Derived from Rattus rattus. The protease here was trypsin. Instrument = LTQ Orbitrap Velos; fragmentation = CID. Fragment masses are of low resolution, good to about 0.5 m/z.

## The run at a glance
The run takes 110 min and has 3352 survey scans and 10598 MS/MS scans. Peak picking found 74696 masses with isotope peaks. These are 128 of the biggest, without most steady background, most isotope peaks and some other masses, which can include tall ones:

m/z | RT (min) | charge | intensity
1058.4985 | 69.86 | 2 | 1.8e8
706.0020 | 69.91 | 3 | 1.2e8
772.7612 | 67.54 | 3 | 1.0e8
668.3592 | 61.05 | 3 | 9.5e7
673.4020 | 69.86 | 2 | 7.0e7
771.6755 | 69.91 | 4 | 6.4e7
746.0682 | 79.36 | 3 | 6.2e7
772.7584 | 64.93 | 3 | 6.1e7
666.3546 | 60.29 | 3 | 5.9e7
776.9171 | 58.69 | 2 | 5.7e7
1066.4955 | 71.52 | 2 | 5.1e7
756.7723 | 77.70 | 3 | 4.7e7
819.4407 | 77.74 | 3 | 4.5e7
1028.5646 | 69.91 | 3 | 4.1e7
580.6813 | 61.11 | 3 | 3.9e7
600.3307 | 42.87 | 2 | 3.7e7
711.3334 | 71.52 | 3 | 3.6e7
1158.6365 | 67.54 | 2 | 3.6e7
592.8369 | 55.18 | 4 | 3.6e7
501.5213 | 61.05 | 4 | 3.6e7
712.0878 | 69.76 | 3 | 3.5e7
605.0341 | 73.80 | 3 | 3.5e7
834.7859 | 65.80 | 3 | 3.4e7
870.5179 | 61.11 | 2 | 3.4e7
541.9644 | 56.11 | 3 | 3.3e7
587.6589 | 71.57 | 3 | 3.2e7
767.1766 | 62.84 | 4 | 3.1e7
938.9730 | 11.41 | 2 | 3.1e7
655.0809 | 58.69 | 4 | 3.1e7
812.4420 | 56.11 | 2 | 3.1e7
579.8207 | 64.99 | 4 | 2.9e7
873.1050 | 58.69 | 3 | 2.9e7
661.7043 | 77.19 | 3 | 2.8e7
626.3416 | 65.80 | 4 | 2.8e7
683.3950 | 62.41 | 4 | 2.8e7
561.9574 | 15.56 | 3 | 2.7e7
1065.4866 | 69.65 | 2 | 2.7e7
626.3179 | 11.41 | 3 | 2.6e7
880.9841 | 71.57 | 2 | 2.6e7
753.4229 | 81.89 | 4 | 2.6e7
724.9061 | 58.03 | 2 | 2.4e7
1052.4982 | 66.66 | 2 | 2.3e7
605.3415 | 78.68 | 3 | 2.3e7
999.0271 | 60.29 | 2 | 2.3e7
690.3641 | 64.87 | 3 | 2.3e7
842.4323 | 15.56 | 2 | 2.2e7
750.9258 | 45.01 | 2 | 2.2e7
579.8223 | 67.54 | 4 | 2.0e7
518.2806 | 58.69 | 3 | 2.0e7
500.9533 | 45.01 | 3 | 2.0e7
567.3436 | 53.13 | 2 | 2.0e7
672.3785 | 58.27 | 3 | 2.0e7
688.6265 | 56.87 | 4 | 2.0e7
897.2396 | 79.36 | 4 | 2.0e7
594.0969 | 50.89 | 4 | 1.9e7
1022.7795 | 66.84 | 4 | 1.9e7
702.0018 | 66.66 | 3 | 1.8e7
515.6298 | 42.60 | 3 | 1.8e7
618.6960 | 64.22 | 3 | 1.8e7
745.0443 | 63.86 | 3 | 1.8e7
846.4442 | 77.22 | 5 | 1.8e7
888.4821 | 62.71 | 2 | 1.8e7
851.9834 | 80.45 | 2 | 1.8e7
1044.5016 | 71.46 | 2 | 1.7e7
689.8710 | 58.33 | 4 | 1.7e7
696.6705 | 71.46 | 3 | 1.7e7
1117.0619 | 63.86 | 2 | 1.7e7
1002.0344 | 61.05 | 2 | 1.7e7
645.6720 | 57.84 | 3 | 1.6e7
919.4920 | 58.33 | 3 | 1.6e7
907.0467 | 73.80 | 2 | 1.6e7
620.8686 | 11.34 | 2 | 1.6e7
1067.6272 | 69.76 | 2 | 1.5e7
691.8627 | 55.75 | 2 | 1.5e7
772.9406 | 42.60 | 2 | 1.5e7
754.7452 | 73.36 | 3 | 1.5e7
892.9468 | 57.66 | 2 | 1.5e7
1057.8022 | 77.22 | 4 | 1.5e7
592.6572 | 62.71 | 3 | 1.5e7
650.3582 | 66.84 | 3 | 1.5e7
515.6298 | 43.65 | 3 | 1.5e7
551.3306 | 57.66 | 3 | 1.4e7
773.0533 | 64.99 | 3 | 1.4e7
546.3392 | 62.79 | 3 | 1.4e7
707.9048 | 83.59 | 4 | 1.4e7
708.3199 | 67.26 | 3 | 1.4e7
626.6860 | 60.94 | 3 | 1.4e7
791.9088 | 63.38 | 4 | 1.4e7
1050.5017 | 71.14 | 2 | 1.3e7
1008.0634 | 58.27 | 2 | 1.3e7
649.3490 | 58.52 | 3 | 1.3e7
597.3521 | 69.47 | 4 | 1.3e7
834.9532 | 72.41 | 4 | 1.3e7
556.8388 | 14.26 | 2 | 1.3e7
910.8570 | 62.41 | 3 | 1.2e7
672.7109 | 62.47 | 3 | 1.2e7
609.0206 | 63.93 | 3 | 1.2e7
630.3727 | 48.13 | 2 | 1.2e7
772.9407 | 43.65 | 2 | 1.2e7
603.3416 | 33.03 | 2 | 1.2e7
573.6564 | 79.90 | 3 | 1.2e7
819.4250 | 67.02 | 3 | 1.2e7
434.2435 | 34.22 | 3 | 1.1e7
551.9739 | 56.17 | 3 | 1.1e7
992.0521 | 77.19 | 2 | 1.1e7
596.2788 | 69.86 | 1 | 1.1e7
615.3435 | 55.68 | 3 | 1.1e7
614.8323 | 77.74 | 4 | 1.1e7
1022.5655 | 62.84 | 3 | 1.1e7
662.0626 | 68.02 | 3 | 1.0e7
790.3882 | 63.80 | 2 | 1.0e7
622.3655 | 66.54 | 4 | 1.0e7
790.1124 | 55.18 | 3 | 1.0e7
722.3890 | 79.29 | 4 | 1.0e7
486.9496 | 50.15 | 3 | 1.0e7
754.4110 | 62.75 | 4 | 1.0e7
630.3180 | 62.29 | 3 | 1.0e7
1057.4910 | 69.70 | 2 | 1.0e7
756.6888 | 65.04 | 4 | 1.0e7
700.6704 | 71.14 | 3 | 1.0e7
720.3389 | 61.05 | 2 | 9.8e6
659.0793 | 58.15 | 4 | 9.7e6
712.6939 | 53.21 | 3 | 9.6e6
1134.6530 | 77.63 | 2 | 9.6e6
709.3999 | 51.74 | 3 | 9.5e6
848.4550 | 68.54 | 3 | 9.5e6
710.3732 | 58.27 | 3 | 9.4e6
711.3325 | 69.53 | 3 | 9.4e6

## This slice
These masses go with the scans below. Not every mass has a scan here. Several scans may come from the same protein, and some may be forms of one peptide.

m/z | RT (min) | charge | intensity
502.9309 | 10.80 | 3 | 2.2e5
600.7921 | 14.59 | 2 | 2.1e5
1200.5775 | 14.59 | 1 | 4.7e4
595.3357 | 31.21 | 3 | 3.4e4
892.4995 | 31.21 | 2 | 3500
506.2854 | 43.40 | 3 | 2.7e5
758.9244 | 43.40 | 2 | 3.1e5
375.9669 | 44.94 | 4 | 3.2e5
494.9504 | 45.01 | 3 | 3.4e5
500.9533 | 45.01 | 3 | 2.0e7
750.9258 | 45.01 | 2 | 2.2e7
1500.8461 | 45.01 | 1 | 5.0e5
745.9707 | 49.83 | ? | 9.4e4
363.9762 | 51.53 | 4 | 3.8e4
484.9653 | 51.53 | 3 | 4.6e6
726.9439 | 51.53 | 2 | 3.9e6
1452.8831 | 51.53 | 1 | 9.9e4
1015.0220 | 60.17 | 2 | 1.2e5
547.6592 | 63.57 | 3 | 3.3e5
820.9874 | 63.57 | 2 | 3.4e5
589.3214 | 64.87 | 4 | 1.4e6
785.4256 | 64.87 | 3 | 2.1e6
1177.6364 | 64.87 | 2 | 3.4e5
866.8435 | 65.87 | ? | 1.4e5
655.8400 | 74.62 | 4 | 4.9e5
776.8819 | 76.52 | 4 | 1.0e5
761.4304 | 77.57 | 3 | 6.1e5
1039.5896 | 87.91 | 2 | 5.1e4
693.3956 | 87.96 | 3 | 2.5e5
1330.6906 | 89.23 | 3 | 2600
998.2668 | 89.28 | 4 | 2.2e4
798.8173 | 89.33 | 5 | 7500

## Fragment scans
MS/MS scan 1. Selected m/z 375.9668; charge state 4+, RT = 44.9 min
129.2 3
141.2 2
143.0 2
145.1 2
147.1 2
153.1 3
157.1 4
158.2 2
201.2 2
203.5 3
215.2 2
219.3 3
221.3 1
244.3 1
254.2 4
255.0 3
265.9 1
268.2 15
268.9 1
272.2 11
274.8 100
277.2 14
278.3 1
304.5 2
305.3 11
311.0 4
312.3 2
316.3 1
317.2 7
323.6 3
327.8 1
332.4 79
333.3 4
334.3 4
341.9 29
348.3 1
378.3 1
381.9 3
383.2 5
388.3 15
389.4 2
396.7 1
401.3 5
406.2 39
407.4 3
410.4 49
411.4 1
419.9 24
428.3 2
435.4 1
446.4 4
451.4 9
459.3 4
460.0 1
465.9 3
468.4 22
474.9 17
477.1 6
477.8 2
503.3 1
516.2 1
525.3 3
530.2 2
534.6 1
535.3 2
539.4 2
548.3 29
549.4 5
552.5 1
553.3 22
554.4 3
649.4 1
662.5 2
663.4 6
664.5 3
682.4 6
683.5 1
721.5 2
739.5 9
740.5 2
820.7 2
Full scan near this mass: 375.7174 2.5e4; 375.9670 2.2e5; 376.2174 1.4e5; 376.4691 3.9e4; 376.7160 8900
ID: [iTRAQ8plex]-TFEGVDPK[iTRAQ8plex] - 0.99
Annotated peaks: 451.4 y1+ +K[iTRAQ8plex], 274.8 y2++ +P, 663.4 y3+ +D, 332.4 y3++, 381.9 y4++ +V, 410.4 y5++ +G, 474.9 y6++ +E, 406.2 b1+ +[iTRAQ8plex]-T, 553.3 b2+ +F, 277.2 b2++, 682.4 b3+ +E, 341.9 b3++, 739.5 b4+ +G, 419.9 b5++ +V, 535.3 b2-H2O+, 468.4 b6-H2O++, 548.3 y2+ or y7++, 407.4 b1+ isotope, 554.4 b2+ isotope, 683.5 b3+ isotope, 740.5 b4+ isotope

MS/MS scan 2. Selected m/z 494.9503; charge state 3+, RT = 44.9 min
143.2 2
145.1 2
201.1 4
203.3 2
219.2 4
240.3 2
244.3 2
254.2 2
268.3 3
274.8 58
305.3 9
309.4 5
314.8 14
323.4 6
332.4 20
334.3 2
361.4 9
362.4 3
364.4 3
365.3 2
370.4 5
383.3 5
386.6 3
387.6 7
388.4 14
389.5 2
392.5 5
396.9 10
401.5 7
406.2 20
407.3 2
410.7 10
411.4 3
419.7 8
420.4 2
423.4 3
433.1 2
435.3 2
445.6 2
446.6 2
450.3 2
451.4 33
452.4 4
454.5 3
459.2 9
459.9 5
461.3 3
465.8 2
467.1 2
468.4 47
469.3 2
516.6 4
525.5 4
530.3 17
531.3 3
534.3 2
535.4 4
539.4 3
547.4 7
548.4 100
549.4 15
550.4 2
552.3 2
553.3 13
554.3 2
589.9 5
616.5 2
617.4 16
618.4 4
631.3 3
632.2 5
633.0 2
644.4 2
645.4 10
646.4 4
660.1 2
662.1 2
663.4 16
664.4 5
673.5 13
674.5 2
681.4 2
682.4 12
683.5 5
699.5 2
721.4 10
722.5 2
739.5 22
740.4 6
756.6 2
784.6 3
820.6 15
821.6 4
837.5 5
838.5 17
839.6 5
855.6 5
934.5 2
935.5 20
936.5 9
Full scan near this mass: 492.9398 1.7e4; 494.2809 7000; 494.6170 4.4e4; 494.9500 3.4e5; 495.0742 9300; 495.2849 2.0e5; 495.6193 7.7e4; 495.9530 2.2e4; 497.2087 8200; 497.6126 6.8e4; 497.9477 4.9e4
ID: no confident match

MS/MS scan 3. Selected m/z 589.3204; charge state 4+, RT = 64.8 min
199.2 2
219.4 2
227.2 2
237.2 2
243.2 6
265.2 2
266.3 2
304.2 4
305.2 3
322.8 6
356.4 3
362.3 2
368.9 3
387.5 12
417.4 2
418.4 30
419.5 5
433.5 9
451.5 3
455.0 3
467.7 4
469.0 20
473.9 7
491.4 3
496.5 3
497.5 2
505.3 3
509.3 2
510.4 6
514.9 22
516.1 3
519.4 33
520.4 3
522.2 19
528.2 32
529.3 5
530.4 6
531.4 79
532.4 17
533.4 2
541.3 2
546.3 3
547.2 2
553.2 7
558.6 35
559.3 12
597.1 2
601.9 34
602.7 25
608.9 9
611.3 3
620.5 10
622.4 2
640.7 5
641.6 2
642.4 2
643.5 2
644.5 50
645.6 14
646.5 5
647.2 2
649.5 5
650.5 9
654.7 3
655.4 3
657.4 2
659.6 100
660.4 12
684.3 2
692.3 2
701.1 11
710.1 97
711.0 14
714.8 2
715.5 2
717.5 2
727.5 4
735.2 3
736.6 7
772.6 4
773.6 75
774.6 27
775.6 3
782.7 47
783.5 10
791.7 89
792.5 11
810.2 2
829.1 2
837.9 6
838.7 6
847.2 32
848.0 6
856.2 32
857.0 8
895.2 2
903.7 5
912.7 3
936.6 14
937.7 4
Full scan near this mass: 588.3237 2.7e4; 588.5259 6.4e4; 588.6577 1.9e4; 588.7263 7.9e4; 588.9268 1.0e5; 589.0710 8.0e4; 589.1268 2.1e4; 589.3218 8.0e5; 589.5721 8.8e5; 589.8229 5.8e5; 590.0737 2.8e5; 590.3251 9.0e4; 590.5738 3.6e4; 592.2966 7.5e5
ID: [iTRAQ8plex]-LLLEYTDSSYEEK[iTRAQ8plex]R - 0.99
Annotated peaks: 736.6 y3+ +EK[iTRAQ8plex]R, 433.5 y4++ +E, 514.9 y5++ +Y, 558.6 y6++ +S, 601.9 y7++ +S, 659.6 y8++ +D, 710.1 y9++ +T, 791.7 y10++ +Y, 528.2 y10+++, 856.2 y11++ +E, 912.7 y12++ +L, 608.9 y12+++, 418.4 b1+ +[iTRAQ8plex]-L, 531.4 b2+ +L, 644.5 b3+ +L, 773.6 b4+ +E, 387.5 b4++, 936.6 b5+ +Y, 469.0 b5++, 620.5 b8++ +TDS, 650.5 y8-H2O++, 701.1 y9-H2O++, 419.5 b1+ isotope, 532.4 b2+ isotope, 645.6 b3+ isotope, 774.6 b4+ isotope, 937.7 b5+ isotope

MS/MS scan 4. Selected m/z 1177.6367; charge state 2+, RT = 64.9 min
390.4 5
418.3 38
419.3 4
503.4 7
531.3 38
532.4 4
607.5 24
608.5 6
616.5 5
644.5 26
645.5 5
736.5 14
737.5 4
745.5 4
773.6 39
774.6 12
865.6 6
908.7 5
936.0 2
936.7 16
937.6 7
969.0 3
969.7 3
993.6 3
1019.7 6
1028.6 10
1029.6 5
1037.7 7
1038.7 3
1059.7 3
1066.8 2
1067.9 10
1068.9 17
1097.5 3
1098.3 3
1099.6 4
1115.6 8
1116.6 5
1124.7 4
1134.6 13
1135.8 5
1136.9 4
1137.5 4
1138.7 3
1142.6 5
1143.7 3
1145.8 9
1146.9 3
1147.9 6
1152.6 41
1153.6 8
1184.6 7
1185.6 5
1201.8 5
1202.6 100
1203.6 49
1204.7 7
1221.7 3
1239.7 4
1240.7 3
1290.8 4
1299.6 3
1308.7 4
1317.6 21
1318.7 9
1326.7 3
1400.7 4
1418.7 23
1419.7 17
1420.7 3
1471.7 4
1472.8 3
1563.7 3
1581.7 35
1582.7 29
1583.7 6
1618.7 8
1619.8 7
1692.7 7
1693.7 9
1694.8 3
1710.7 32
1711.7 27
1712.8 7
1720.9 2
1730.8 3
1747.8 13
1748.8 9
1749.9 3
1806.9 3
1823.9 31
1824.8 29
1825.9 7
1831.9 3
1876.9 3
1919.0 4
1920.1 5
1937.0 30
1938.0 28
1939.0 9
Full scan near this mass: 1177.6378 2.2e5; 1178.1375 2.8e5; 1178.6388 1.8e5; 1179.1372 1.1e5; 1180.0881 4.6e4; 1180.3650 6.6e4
Same neutral mass as scan 3, in a different charge state and at about the same time. Shared peaks include that scan's b1+, b2+, b3+, b4+, b5+ and y3+.
ID: [iTRAQ8plex]-LLLEYTDSSYEEK[iTRAQ8plex]R - 0.99
Annotated peaks: 607.5 y2+ +K[iTRAQ8plex]R, 736.5 y3+ +E, 865.6 y4+ +E, 1028.6 y5+ +Y, 1115.6 y6+ +S, 1202.6 y7+ +S, 1317.6 y8+ +D, 1418.7 y9+ +T, 1581.7 y10+ +Y, 1710.7 y11+ +E, 1823.9 y12+ +L, 1937.0 y13+ +L, 969.0 y13++, 418.3 b1+ +[iTRAQ8plex]-L, 531.3 b2+ +L, 644.5 b3+ +L, 773.6 b4+ +E, 936.7 b5+ +Y, 1037.7 b6+ +T, 1152.6 b7+ +D, 1239.7 b8+ +S, 1326.7 b9+ +S, 1618.7 b11+ +YE, 1747.8 b12+ +E, 1097.5 y6-H2O+, 1184.6 y7-H2O+, 1299.6 y8-H2O+, 1400.7 y9-H2O+, 1563.7 y10-H2O+, 1692.7 y11-H2O+, 1693.7 y11-NH3+, 1806.9 y12-NH3+, 1919.0 y13-H2O+, 1019.7 b6-H2O+, 1134.6 b7-H2O+, 1221.7 b8-H2O+, 1308.7 b9-H2O+, 1471.7 b10-H2O+, 390.4 a1+, 503.4 a2+, 616.5 a3+, 745.5 a4+, 908.7 a5+, 419.3 b1+ isotope, 532.4 b2+ isotope, 608.5 y2+ isotope, 645.5 b3+ isotope, 737.5 y3+ isotope, 774.6 b4+ isotope, 937.6 b5+ isotope, 1029.6 y5+ isotope, 1038.7 b6+ isotope, 1116.6 y6+ isotope, 1135.8 b7-H2O+ isotope, 1153.6 b7+ isotope, 1203.6 y7+ isotope, 1240.7 b8+ isotope, 1318.7 y8+ isotope, 1419.7 y9+ isotope, 1472.8 b10-H2O+ isotope, 1582.7 y10+ isotope, 1619.8 b11+ isotope, 1694.8 y11-NH3+ isotope, 1711.7 y11+ isotope, 1748.8 b12+ isotope, 1824.8 y12+ isotope, 1920.1 y13-H2O+ isotope, 1938.0 y13+ isotope

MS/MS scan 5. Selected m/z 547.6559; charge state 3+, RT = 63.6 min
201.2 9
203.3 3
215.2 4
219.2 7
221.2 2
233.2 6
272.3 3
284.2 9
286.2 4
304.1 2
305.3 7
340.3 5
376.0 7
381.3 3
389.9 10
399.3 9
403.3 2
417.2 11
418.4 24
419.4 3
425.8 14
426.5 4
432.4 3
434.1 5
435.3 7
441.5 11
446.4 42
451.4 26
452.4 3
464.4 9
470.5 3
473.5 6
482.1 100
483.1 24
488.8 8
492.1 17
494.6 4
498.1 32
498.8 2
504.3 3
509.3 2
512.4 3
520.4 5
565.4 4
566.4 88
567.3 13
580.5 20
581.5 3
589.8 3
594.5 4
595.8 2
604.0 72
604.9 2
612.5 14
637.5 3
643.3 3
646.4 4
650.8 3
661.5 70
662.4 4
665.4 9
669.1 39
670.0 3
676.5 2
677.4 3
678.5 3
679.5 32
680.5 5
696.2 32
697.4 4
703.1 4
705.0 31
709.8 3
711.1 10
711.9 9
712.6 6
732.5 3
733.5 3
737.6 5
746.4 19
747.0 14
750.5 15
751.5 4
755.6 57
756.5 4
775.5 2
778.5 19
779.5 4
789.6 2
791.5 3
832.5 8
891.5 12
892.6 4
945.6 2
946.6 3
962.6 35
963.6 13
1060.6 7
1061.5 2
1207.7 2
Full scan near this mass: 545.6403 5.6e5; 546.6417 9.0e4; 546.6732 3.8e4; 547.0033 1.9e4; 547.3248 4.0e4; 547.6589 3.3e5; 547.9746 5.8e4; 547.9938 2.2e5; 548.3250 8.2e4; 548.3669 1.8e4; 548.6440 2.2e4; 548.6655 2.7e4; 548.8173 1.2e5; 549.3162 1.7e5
ID: [iTRAQ8plex]-AC[Carbamidomethyl]ELLAIDK[iTRAQ8plex] - 0.99
Annotated peaks: 451.4 y1+ +K[iTRAQ8plex], 566.4 y2+ +D, 679.5 y3+ +I, 750.5 y4+ +A, 432.4 y5++ +L, 488.8 y6++ +L, 665.4 b3+ +[iTRAQ8plex]-AC[Carbamidomethyl]E, 778.5 b4+ +L, 389.9 b4++, 891.5 b5+ +L, 446.4 b5++, 962.6 b6+ +A, 482.1 b6++, 595.8 b8++ +ID, 732.5 y4-H2O+, 452.4 y1+ isotope, 567.3 y2+ isotope, 680.5 y3+ isotope, 751.5 y4+ isotope, 779.5 b4+ isotope, 892.6 b5+ isotope, 963.6 b6+ isotope

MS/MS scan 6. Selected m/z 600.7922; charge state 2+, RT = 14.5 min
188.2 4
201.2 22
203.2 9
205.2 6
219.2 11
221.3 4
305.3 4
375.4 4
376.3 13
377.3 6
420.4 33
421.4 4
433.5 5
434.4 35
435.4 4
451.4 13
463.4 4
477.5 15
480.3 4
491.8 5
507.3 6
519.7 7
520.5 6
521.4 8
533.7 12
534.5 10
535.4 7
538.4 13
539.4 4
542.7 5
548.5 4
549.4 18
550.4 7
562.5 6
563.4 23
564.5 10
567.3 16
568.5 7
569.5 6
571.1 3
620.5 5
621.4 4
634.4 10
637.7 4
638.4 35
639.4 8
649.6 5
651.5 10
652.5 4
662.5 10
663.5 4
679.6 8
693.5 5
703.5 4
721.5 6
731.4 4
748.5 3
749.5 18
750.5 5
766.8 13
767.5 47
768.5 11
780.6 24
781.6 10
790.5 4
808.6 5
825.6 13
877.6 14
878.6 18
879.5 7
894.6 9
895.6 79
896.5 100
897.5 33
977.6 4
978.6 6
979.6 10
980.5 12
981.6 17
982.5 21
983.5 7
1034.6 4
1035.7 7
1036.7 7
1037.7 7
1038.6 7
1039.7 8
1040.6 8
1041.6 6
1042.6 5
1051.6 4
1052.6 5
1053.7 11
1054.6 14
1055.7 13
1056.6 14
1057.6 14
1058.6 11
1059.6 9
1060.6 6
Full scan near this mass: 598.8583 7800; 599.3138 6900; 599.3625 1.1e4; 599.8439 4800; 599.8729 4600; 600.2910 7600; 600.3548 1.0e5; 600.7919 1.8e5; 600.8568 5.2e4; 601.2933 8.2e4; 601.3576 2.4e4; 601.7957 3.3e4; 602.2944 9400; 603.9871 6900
ID: [iTRAQ8plex]-EEASSW[Dioxidation]R - 0.85
Annotated peaks: 480.3 y3+ +SW[Dioxidation]R, 567.3 y4+ +S, 638.4 y5+ +A, 767.5 y6+ +E, 434.4 b1+ +[iTRAQ8plex]-E, 563.4 b2+ +E, 634.4 b3+ +A, 721.5 b4+ +S, 808.6 b5+ +S, 463.4 y3-NH3+, 703.5 b4-H2O+, 790.5 b5-H2O+, 435.4 b1+ isotope, 564.5 b2+ isotope, 568.5 y4+ isotope, 639.4 y5+ isotope, 768.5 y6+ isotope

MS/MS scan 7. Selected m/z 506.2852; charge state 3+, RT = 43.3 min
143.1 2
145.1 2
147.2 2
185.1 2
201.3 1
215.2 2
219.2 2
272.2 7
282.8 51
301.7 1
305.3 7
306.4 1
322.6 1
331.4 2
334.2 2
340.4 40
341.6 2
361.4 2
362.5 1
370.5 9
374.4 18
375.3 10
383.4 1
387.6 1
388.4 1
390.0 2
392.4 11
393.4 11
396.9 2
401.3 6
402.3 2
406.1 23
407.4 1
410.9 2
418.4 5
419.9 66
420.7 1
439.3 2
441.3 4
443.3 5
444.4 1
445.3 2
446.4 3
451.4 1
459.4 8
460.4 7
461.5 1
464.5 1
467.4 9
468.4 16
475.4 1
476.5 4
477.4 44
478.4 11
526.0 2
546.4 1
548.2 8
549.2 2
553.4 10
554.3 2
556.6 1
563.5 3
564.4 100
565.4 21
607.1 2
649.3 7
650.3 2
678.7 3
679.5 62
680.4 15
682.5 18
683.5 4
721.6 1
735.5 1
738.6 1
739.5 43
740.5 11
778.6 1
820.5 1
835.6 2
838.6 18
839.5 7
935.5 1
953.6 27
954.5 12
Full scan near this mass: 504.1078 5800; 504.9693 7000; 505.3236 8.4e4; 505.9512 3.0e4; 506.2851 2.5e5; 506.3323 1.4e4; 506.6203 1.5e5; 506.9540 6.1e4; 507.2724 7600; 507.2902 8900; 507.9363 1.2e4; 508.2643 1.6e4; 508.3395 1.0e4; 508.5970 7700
Compared with scan 1, the neutral mass is about 16.00 Da heavier. The peaks in common include scan 1's b2+, b3+, b4+ and b5++. Moved by the same mass, divided by the ion's charge: that scan's y2++ to 282.8, y3+ to 679.5, y3++ to 340.4, y4++ to 390.0, y5++ to 418.4.
ID: [iTRAQ8plex]-TFEGVDP[Oxidation]K[iTRAQ8plex] - 0.90
Annotated peaks: 564.4 y2+ +P[Oxidation]K[iTRAQ8plex], 282.8 y2++, 679.5 y3+ +D, 340.4 y3++, 390.0 y4++ +V, 835.6 y5+ +G, 418.4 y5++, 553.4 b2+ +[iTRAQ8plex]-TF, 682.5 b3+ +E, 739.5 b4+ +G, 370.5 b4++, 838.6 b5+ +V, 419.9 b5++, 953.6 b6+ +D, 477.4 b6++, 410.9 b5-H2O++, 468.4 b6-H2O++, 554.3 b2+ isotope, 565.4 y2+ isotope, 680.4 y3+ isotope, 683.5 b3+ isotope, 740.5 b4+ isotope, 839.5 b5+ isotope, 954.5 b6+ isotope

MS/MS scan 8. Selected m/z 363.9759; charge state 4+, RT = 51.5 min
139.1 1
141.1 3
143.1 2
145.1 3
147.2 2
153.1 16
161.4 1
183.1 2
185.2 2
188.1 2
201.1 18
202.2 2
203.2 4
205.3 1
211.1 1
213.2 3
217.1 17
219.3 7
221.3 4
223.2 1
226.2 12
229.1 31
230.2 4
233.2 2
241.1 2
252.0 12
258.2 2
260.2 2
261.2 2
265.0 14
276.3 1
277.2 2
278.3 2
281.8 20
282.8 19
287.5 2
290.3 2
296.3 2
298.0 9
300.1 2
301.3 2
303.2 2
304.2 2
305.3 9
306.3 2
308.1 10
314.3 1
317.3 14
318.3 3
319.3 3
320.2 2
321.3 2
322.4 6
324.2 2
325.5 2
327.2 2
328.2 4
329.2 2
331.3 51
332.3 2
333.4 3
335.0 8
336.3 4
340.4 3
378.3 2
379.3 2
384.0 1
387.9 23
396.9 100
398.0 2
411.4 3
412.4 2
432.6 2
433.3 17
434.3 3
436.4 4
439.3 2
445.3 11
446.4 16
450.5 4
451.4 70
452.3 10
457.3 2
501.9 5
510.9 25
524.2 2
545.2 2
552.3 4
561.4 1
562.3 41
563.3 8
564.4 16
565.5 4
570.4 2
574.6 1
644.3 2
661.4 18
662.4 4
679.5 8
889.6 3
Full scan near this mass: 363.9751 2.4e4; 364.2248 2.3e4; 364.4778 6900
ID: [iTRAQ8plex]-QEVIDIK[iTRAQ8plex] - 0.99
Annotated peaks: 451.4 y1+ +K[iTRAQ8plex], 226.2 y1++, 564.4 y2+ +I, 679.5 y3+ +D, 396.9 y4++ +I, 446.4 y5++ +V, 510.9 y6++ +E, 433.3 b1+ +[iTRAQ8plex]-Q, 562.3 b2+ +E, 281.8 b2++, 661.4 b3+ +V, 331.3 b3++, 889.6 b5+ +ID, 445.3 b5++, 644.3 b3-NH3+, 387.9 b4++ or y4-H2O++, 452.3 y1+ isotope, 563.3 b2+ isotope, 565.5 y2+ isotope, 662.4 b3+ isotope

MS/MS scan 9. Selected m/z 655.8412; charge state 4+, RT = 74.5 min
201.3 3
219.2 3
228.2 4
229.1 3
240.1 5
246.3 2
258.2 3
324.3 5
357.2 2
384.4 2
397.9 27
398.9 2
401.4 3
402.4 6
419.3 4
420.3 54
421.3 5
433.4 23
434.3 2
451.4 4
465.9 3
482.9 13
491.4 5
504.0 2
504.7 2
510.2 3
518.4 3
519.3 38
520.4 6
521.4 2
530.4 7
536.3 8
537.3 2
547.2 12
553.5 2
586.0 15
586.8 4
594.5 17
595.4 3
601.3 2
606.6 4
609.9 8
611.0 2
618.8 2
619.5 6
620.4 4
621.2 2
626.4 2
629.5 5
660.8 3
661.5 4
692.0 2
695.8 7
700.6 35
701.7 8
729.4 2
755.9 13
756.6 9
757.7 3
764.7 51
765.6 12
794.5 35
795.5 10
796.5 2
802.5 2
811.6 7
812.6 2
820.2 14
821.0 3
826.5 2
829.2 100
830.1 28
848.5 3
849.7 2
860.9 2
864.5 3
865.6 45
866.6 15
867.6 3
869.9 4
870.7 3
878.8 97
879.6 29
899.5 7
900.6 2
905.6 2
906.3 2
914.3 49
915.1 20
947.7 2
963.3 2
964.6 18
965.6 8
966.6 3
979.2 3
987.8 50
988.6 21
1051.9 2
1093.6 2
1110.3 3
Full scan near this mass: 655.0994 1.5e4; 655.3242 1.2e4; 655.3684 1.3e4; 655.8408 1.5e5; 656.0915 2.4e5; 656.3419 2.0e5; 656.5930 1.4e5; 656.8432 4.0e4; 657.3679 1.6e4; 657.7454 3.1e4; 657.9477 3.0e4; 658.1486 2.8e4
ID: [iTRAQ8plex]-DVQFAVEQVLQEEHFDARR - 0.99
Annotated peaks: 402.4 y3+ +ARR, 594.5 y9++, 700.6 y11++ +VL, 764.7 y12++ +Q, 829.2 y13++ +E, 878.8 y14++ +V, 914.3 y15++ +A, 987.8 y16++ +F, 420.3 b1+ +[iTRAQ8plex]-D, 519.3 b2+ +V, 794.5 b4+ +QF, 397.9 b4++, 865.6 b5+ +A, 433.4 b5++, 964.6 b6+ +V, 482.9 b6++, 1093.6 b7+ +E, 660.8 b9++ +QV, 491.4 a2+, 619.5 a3+, 586.0 y14+++ or y9-NH3++, 421.3 b1+ isotope, 520.4 b2+ isotope, 795.5 b4+ isotope, 866.6 b5+ isotope, 965.6 b6+ isotope

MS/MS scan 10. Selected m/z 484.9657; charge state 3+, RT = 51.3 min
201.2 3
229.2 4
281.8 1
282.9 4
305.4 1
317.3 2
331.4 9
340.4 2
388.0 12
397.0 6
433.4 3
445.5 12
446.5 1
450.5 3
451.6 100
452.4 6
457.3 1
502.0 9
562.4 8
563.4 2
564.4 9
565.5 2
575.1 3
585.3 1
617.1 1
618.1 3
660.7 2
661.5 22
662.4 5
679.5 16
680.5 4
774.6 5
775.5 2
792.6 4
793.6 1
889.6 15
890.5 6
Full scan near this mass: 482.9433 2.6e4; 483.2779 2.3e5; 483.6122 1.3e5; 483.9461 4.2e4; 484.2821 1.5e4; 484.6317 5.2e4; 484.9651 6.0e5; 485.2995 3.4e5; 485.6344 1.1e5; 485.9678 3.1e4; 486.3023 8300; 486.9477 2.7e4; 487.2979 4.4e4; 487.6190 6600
The same neutral mass as scan 8, in a different charge state and at about the same time. Recurring here: scan 8's b2+, b3+, b5+, b5++, y1+, y2+, y3+ and y4++.
ID: [iTRAQ8plex]-QEVIDIK[iTRAQ8plex] - 0.99
Annotated peaks: 451.6 y1+ +K[iTRAQ8plex], 564.4 y2+ +I, 282.9 y2++, 679.5 y3+ +D, 340.4 y3++, 792.6 y4+ +I, 397.0 y4++, 562.4 b2+ +[iTRAQ8plex]-QE, 661.5 b3+ +V, 774.6 b4+ +I, 889.6 b5+ +D, 445.5 b5++, 331.4 b3++ or y3-H2O++, 388.0 b4++ or y4-H2O++, 502.0 b6++ or y6-H2O++, 563.4 b2+ isotope, 565.5 y2+ isotope, 680.5 y3+ isotope, 775.5 b4+ isotope, 793.6 y4+ isotope, 890.5 b5+ isotope

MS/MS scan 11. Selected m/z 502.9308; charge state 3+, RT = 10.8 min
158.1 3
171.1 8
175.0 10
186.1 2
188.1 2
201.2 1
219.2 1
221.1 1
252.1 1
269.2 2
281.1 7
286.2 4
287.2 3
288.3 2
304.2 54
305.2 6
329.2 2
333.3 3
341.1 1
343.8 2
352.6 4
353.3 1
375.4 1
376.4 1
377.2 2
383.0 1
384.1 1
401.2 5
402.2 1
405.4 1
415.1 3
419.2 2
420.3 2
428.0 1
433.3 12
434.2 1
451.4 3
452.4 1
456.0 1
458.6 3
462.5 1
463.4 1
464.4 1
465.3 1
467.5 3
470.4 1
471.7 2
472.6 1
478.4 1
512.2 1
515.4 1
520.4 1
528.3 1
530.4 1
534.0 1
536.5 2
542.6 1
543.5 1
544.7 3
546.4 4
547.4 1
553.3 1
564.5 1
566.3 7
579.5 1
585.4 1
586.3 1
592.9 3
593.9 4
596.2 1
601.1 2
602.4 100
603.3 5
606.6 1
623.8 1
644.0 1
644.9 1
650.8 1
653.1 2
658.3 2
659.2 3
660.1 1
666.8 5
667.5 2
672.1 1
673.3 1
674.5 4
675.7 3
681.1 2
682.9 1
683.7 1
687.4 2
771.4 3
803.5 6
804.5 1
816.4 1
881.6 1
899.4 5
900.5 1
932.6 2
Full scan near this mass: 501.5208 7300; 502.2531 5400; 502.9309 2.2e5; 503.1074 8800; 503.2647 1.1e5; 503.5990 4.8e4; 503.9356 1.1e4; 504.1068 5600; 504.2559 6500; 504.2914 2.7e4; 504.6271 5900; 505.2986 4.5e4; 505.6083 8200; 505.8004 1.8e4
ID: [iTRAQ8plex]-QIQEERDER - 0.99
Annotated peaks: 175.0 y1+ +R, 304.2 y2+ +E, 352.6 y5++ +ERD, 433.3 b1+ +[iTRAQ8plex]-Q, 546.4 b2+ +I, 674.5 b3+ +Q, 803.5 b4+ +E, 602.4 b7++ +ERD, 666.8 b8++ +E, 286.2 y2-H2O+, 401.2 y3-H2O+, 402.2 y3-H2O+ isotope, 434.2 b1+ isotope, 547.4 b2+ isotope, 804.5 b4+ isotope

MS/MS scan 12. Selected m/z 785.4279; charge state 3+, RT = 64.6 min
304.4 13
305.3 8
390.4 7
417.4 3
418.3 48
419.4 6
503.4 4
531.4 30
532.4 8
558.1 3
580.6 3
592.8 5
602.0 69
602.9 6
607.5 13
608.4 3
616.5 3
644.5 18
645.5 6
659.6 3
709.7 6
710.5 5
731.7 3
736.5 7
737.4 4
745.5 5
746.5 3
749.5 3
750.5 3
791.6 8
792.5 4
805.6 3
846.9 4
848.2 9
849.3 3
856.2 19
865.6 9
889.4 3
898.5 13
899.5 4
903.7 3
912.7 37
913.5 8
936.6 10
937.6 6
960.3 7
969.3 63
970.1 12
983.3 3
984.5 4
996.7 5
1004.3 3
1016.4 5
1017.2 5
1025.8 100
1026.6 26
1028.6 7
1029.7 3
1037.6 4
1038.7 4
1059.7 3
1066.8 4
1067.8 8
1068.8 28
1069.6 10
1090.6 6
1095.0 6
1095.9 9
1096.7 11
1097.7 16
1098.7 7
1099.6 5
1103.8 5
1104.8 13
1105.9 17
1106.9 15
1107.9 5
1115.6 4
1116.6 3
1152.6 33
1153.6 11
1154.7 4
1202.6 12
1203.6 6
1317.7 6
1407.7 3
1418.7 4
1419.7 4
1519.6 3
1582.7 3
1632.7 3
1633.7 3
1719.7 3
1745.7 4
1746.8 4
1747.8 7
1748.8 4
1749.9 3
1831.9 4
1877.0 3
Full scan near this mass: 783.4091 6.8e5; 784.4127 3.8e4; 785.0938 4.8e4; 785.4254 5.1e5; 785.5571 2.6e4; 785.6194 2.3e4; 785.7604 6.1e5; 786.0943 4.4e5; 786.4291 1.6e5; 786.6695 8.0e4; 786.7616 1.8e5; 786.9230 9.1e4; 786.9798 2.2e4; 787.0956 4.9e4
Same neutral mass as scan 4, in a different charge state and at about the same time. The peaks in common include scan 4's y3+, y4+, y5+, y6+, y7+, y8+, y9+ and y13++.
ID: [iTRAQ8plex]-LLLEYTDSSYEEK[iTRAQ8plex]R - 0.99
Annotated peaks: 607.5 y2+ +K[iTRAQ8plex]R, 304.4 y2++, 736.5 y3+ +E, 865.6 y4+ +E, 1028.6 y5+ +Y, 1115.6 y6+ +S, 1202.6 y7+ +S, 602.0 y7++, 1317.7 y8+ +D, 1418.7 y9+ +T, 791.6 y10++ +Y, 856.2 y11++ +E, 912.7 y12++ +L, 969.3 y13++ +L, 418.3 b1+ +[iTRAQ8plex]-L, 531.4 b2+ +L, 644.5 b3+ +L, 936.6 b5+ +EY, 1037.6 b6+ +T, 1152.6 b7+ +D, 1747.8 b12+, 1090.6 b13++ +K[iTRAQ8plex], 503.4 a2+, 616.5 a3+, 419.4 b1+ isotope, 532.4 b2+ isotope, 608.4 y2+ isotope, 645.5 b3+ isotope, 737.4 y3+ isotope, 937.6 b5+ isotope, 1029.7 y5+ isotope, 1116.6 y6+ isotope, 1153.6 b7+ isotope, 1203.6 y7+ isotope, 1419.7 y9+ isotope, 1748.8 b12+ isotope

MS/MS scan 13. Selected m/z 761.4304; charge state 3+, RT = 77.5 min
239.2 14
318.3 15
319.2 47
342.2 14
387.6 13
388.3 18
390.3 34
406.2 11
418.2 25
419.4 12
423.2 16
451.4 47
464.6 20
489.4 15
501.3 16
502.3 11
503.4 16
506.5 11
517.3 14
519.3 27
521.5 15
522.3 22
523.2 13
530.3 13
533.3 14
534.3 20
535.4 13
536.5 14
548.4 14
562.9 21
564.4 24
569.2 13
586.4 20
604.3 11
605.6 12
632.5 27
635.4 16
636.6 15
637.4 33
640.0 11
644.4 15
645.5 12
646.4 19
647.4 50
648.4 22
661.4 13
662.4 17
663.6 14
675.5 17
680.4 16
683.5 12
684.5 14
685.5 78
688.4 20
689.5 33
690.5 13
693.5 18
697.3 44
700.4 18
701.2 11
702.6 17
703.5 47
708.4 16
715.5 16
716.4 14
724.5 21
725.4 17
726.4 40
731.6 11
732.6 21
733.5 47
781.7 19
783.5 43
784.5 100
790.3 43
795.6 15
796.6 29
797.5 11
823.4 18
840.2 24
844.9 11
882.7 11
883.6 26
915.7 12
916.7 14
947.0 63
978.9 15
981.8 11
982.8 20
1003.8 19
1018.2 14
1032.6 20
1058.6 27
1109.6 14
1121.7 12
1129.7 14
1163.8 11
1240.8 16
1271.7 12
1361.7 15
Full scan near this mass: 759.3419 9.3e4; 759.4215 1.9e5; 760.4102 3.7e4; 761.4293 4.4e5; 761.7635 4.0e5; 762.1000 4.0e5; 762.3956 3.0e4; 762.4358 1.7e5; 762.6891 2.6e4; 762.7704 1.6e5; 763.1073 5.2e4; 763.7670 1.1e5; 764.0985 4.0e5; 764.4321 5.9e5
ID: [iTRAQ8plex]-DDSGVHLVITTFELK[iTRAQ8plex] - 0.20; [iTRAQ8plex]-PSEPFLTPYLLGPDK[iTRAQ8plex] - 0.05
More than one peptide fits the precursor and some of the fragments.
Annotated peaks, taking the likeliest candidate: 451.4 y1+ +K[iTRAQ8plex], 693.5 y3+ +EL, 684.5 y9++, 1240.8 b9+, 795.6 b12++ +TTF, 916.7 b14++ +EL, 517.3 b2-H2O+, 604.3 b3-H2O+, 564.4 y2+ or b8++

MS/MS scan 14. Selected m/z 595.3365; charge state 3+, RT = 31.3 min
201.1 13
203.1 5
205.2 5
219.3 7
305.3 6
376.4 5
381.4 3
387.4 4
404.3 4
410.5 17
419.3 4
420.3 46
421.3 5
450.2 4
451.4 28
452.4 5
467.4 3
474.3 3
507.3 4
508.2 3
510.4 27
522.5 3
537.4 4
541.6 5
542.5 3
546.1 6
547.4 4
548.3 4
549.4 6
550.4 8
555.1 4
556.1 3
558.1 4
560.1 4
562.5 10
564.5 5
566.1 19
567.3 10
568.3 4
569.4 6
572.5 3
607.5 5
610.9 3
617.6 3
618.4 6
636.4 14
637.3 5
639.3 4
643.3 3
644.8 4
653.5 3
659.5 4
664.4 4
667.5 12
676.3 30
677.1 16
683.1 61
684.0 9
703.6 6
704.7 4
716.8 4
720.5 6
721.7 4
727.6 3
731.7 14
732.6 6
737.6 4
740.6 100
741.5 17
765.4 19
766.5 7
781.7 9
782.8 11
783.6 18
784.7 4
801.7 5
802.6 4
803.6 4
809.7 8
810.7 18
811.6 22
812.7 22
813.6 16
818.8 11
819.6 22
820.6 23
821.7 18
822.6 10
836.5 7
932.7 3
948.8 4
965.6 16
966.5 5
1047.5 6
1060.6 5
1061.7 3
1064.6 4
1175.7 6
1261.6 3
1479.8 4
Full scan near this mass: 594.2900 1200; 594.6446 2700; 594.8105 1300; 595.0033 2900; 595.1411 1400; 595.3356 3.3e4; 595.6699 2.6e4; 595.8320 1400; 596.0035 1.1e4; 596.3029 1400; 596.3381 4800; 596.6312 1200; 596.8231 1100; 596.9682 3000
ID: [iTRAQ8plex]-DSEEAEVIRK[iTRAQ8plex] - 0.99
Annotated peaks: 451.4 y1+ +K[iTRAQ8plex], 607.5 y2+ +R, 720.5 y3+ +I, 819.6 y4+ +V, 948.8 y5+ +E, 510.4 y6++ +A, 683.1 y9++ +SEE, 420.3 b1+ +[iTRAQ8plex]-D, 507.3 b2+ +S, 636.4 b3+ +E, 765.4 b4+ +E, 836.5 b5+ +A, 965.6 b6+ +E, 1064.6 b7+ +V, 667.5 b9++ +IR, 801.7 y4-H2O+, 566.1 y7-H2O++, 618.4 b3-H2O+, 421.3 b1+ isotope, 452.4 y1+ isotope, 637.3 b3+ isotope, 721.7 y3+ isotope, 766.5 b4+ isotope, 966.5 b6+ isotope

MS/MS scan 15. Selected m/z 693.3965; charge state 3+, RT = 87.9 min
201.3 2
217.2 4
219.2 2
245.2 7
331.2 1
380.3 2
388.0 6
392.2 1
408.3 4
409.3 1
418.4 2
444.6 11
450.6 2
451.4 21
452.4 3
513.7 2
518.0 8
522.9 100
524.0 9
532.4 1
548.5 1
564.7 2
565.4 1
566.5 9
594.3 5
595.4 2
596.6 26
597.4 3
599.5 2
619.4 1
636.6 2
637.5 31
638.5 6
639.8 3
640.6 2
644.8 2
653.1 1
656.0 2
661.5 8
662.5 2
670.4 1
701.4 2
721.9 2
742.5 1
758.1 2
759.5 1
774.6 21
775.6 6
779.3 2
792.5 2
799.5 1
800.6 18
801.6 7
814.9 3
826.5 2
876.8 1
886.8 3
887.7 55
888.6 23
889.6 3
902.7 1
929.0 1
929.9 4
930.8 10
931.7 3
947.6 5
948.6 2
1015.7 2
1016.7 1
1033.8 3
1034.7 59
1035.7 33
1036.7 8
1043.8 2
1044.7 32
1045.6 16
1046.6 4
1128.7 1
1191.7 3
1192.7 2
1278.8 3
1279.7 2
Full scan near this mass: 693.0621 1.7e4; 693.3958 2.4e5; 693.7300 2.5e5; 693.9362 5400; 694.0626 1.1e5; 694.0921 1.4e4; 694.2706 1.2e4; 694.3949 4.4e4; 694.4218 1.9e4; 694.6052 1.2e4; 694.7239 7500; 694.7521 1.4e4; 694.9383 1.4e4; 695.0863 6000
ID: [iTRAQ8plex]-LNEILFPFYDAK[iTRAQ8plex] - 0.99
Annotated peaks: 451.4 y1+ +K[iTRAQ8plex], 637.5 y3+ +DA, 800.6 y4+ +Y, 947.6 y5+ +F, 1044.7 y6+ +P, 522.9 y6++, 1191.7 y7+ +F, 596.6 y7++, 661.5 b3+ +[iTRAQ8plex]-LNE, 774.6 b4+ +I, 887.7 b5+ +L, 444.6 b5++, 1034.7 b6+ +F, 518.0 b6++, 566.5 b7++ +P, 1278.8 b8+ +F, 452.4 y1+ isotope, 638.5 y3+ isotope, 662.5 b3+ isotope, 775.6 b4+ isotope, 801.6 y4+ isotope, 888.6 b5+ isotope, 948.6 y5+ isotope, 1035.7 b6+ isotope, 1045.6 y6+ isotope, 1192.7 y7+ isotope, 1279.7 b8+ isotope

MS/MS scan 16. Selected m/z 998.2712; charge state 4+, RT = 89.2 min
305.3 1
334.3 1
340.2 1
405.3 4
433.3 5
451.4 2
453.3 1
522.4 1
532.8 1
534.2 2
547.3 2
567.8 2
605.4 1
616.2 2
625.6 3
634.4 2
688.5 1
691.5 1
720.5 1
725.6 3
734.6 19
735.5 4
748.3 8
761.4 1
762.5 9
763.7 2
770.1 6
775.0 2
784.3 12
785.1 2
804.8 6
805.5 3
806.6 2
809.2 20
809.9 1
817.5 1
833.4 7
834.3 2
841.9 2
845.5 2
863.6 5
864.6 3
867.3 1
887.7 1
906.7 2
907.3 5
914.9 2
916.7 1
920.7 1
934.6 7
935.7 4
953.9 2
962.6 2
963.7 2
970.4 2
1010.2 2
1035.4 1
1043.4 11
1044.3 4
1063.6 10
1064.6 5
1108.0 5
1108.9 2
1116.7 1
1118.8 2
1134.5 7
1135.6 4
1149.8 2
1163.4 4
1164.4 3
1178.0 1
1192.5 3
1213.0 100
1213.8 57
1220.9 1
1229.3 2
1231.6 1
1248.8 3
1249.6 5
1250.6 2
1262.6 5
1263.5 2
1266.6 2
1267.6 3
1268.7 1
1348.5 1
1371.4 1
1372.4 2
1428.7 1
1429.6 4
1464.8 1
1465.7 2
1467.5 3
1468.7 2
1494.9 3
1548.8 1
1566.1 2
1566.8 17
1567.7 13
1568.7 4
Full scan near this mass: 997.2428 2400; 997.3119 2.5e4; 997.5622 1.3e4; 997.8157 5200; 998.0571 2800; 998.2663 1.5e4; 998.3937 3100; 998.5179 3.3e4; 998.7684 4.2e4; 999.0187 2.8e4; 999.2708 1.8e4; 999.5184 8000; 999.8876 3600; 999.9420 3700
ID: [iTRAQ8plex]-QNSGATAEADW[Dioxidation]VPLELC[Carbamidomethyl]FGIPLFSSELNRK[iTRAQ8plex] - 0.90
Annotated peaks: 1494.9 y10+, 1213.0 y18++, 809.2 y18+++, 433.3 b1+ +[iTRAQ8plex]-Q, 547.3 b2+ +N, 762.5 b5+ +SGA, 863.6 b6+ +T, 934.6 b7+ +A, 1063.6 b8+ +E, 1134.5 b9+ +A, 1249.6 b10+ +D, 1566.8 b12+ +W[Dioxidation]V, 784.3 b12++, 1248.8 b20++, 405.3 a1+, 734.6 b11++ or a5+, 1043.4 y15++ or y24+++, 864.6 b6+ isotope, 935.7 b7+ isotope, 1064.6 b8+ isotope, 1135.6 b9+ isotope, 1250.6 b10+ isotope, 1567.7 b12+ isotope

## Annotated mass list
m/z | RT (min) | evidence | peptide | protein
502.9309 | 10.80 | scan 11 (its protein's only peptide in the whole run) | [iTRAQ8plex]-QIQEERDER | U2surp (rests on one peptide)
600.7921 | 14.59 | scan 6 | [iTRAQ8plex]-EEASSW[Dioxidation]R | Eif3a
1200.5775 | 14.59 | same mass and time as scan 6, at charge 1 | [iTRAQ8plex]-EEASSW[Dioxidation]R | Eif3a
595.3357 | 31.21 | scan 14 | [iTRAQ8plex]-DSEEAEVIRK[iTRAQ8plex] | Parp1
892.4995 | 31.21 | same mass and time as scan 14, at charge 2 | [iTRAQ8plex]-DSEEAEVIRK[iTRAQ8plex] | Parp1
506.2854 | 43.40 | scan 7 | [iTRAQ8plex]-TFEGVDP[Oxidation]K[iTRAQ8plex] | Gdi2
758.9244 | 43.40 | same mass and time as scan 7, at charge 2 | [iTRAQ8plex]-TFEGVDP[Oxidation]K[iTRAQ8plex] | Gdi2
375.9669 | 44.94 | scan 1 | [iTRAQ8plex]-TFEGVDPK[iTRAQ8plex] | Gdi2
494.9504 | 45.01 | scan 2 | unknown | -
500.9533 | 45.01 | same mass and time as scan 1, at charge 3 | [iTRAQ8plex]-TFEGVDPK[iTRAQ8plex] | Gdi2
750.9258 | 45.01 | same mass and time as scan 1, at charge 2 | [iTRAQ8plex]-TFEGVDPK[iTRAQ8plex] | Gdi2
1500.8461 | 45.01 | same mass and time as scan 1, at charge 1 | [iTRAQ8plex]-TFEGVDPK[iTRAQ8plex] | Gdi2
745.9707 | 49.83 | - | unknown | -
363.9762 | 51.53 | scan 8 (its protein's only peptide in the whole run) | [iTRAQ8plex]-QEVIDIK[iTRAQ8plex] | Erap1 (rests on one peptide)
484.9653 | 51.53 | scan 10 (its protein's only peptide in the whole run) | [iTRAQ8plex]-QEVIDIK[iTRAQ8plex] | Erap1 (rests on one peptide)
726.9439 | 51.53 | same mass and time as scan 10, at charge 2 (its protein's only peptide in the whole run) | [iTRAQ8plex]-QEVIDIK[iTRAQ8plex] | Erap1 (rests on one peptide)
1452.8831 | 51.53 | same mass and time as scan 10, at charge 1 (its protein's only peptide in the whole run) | [iTRAQ8plex]-QEVIDIK[iTRAQ8plex] | Erap1 (rests on one peptide)
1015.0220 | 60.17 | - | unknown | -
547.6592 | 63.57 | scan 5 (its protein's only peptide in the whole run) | [iTRAQ8plex]-AC[Carbamidomethyl]ELLAIDK[iTRAQ8plex] | Dffa (rests on one peptide)
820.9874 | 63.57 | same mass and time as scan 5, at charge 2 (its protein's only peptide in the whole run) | [iTRAQ8plex]-AC[Carbamidomethyl]ELLAIDK[iTRAQ8plex] | Dffa (rests on one peptide)
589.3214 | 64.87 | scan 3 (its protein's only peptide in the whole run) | [iTRAQ8plex]-LLLEYTDSSYEEK[iTRAQ8plex]R | Gstm4 (or a close relative) (rests on one peptide)
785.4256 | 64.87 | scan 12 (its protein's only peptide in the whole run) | [iTRAQ8plex]-LLLEYTDSSYEEK[iTRAQ8plex]R | Gstm4 (or a close relative) (rests on one peptide)
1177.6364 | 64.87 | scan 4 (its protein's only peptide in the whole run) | [iTRAQ8plex]-LLLEYTDSSYEEK[iTRAQ8plex]R | Gstm4 (or a close relative) (rests on one peptide)
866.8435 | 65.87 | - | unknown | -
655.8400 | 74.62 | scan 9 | [iTRAQ8plex]-DVQFAVEQVLQEEHFDARR | Apeh
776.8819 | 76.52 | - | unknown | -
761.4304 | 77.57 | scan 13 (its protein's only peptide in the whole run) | [iTRAQ8plex]-DDSGVHLVITTFELK[iTRAQ8plex] (only a guess) | Fbxw17, if the peptide is right (rests on one peptide)
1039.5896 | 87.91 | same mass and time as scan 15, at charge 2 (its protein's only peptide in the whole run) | [iTRAQ8plex]-LNEILFPFYDAK[iTRAQ8plex] | Plcb4 (rests on one peptide)
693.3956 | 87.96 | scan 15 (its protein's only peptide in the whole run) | [iTRAQ8plex]-LNEILFPFYDAK[iTRAQ8plex] | Plcb4 (rests on one peptide)
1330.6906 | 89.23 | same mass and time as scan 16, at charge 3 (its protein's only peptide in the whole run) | [iTRAQ8plex]-QNSGATAEADW[Dioxidation]VPLELC[Carbamidomethyl]FGIPLFSSELNRK[iTRAQ8plex] | Fam91a1 (rests on one peptide)
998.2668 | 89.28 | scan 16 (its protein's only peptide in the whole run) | [iTRAQ8plex]-QNSGATAEADW[Dioxidation]VPLELC[Carbamidomethyl]FGIPLFSSELNRK[iTRAQ8plex] | Fam91a1 (rests on one peptide)
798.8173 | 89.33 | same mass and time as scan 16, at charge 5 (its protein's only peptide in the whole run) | [iTRAQ8plex]-QNSGATAEADW[Dioxidation]VPLELC[Carbamidomethyl]FGIPLFSSELNRK[iTRAQ8plex] | Fam91a1 (rests on one peptide)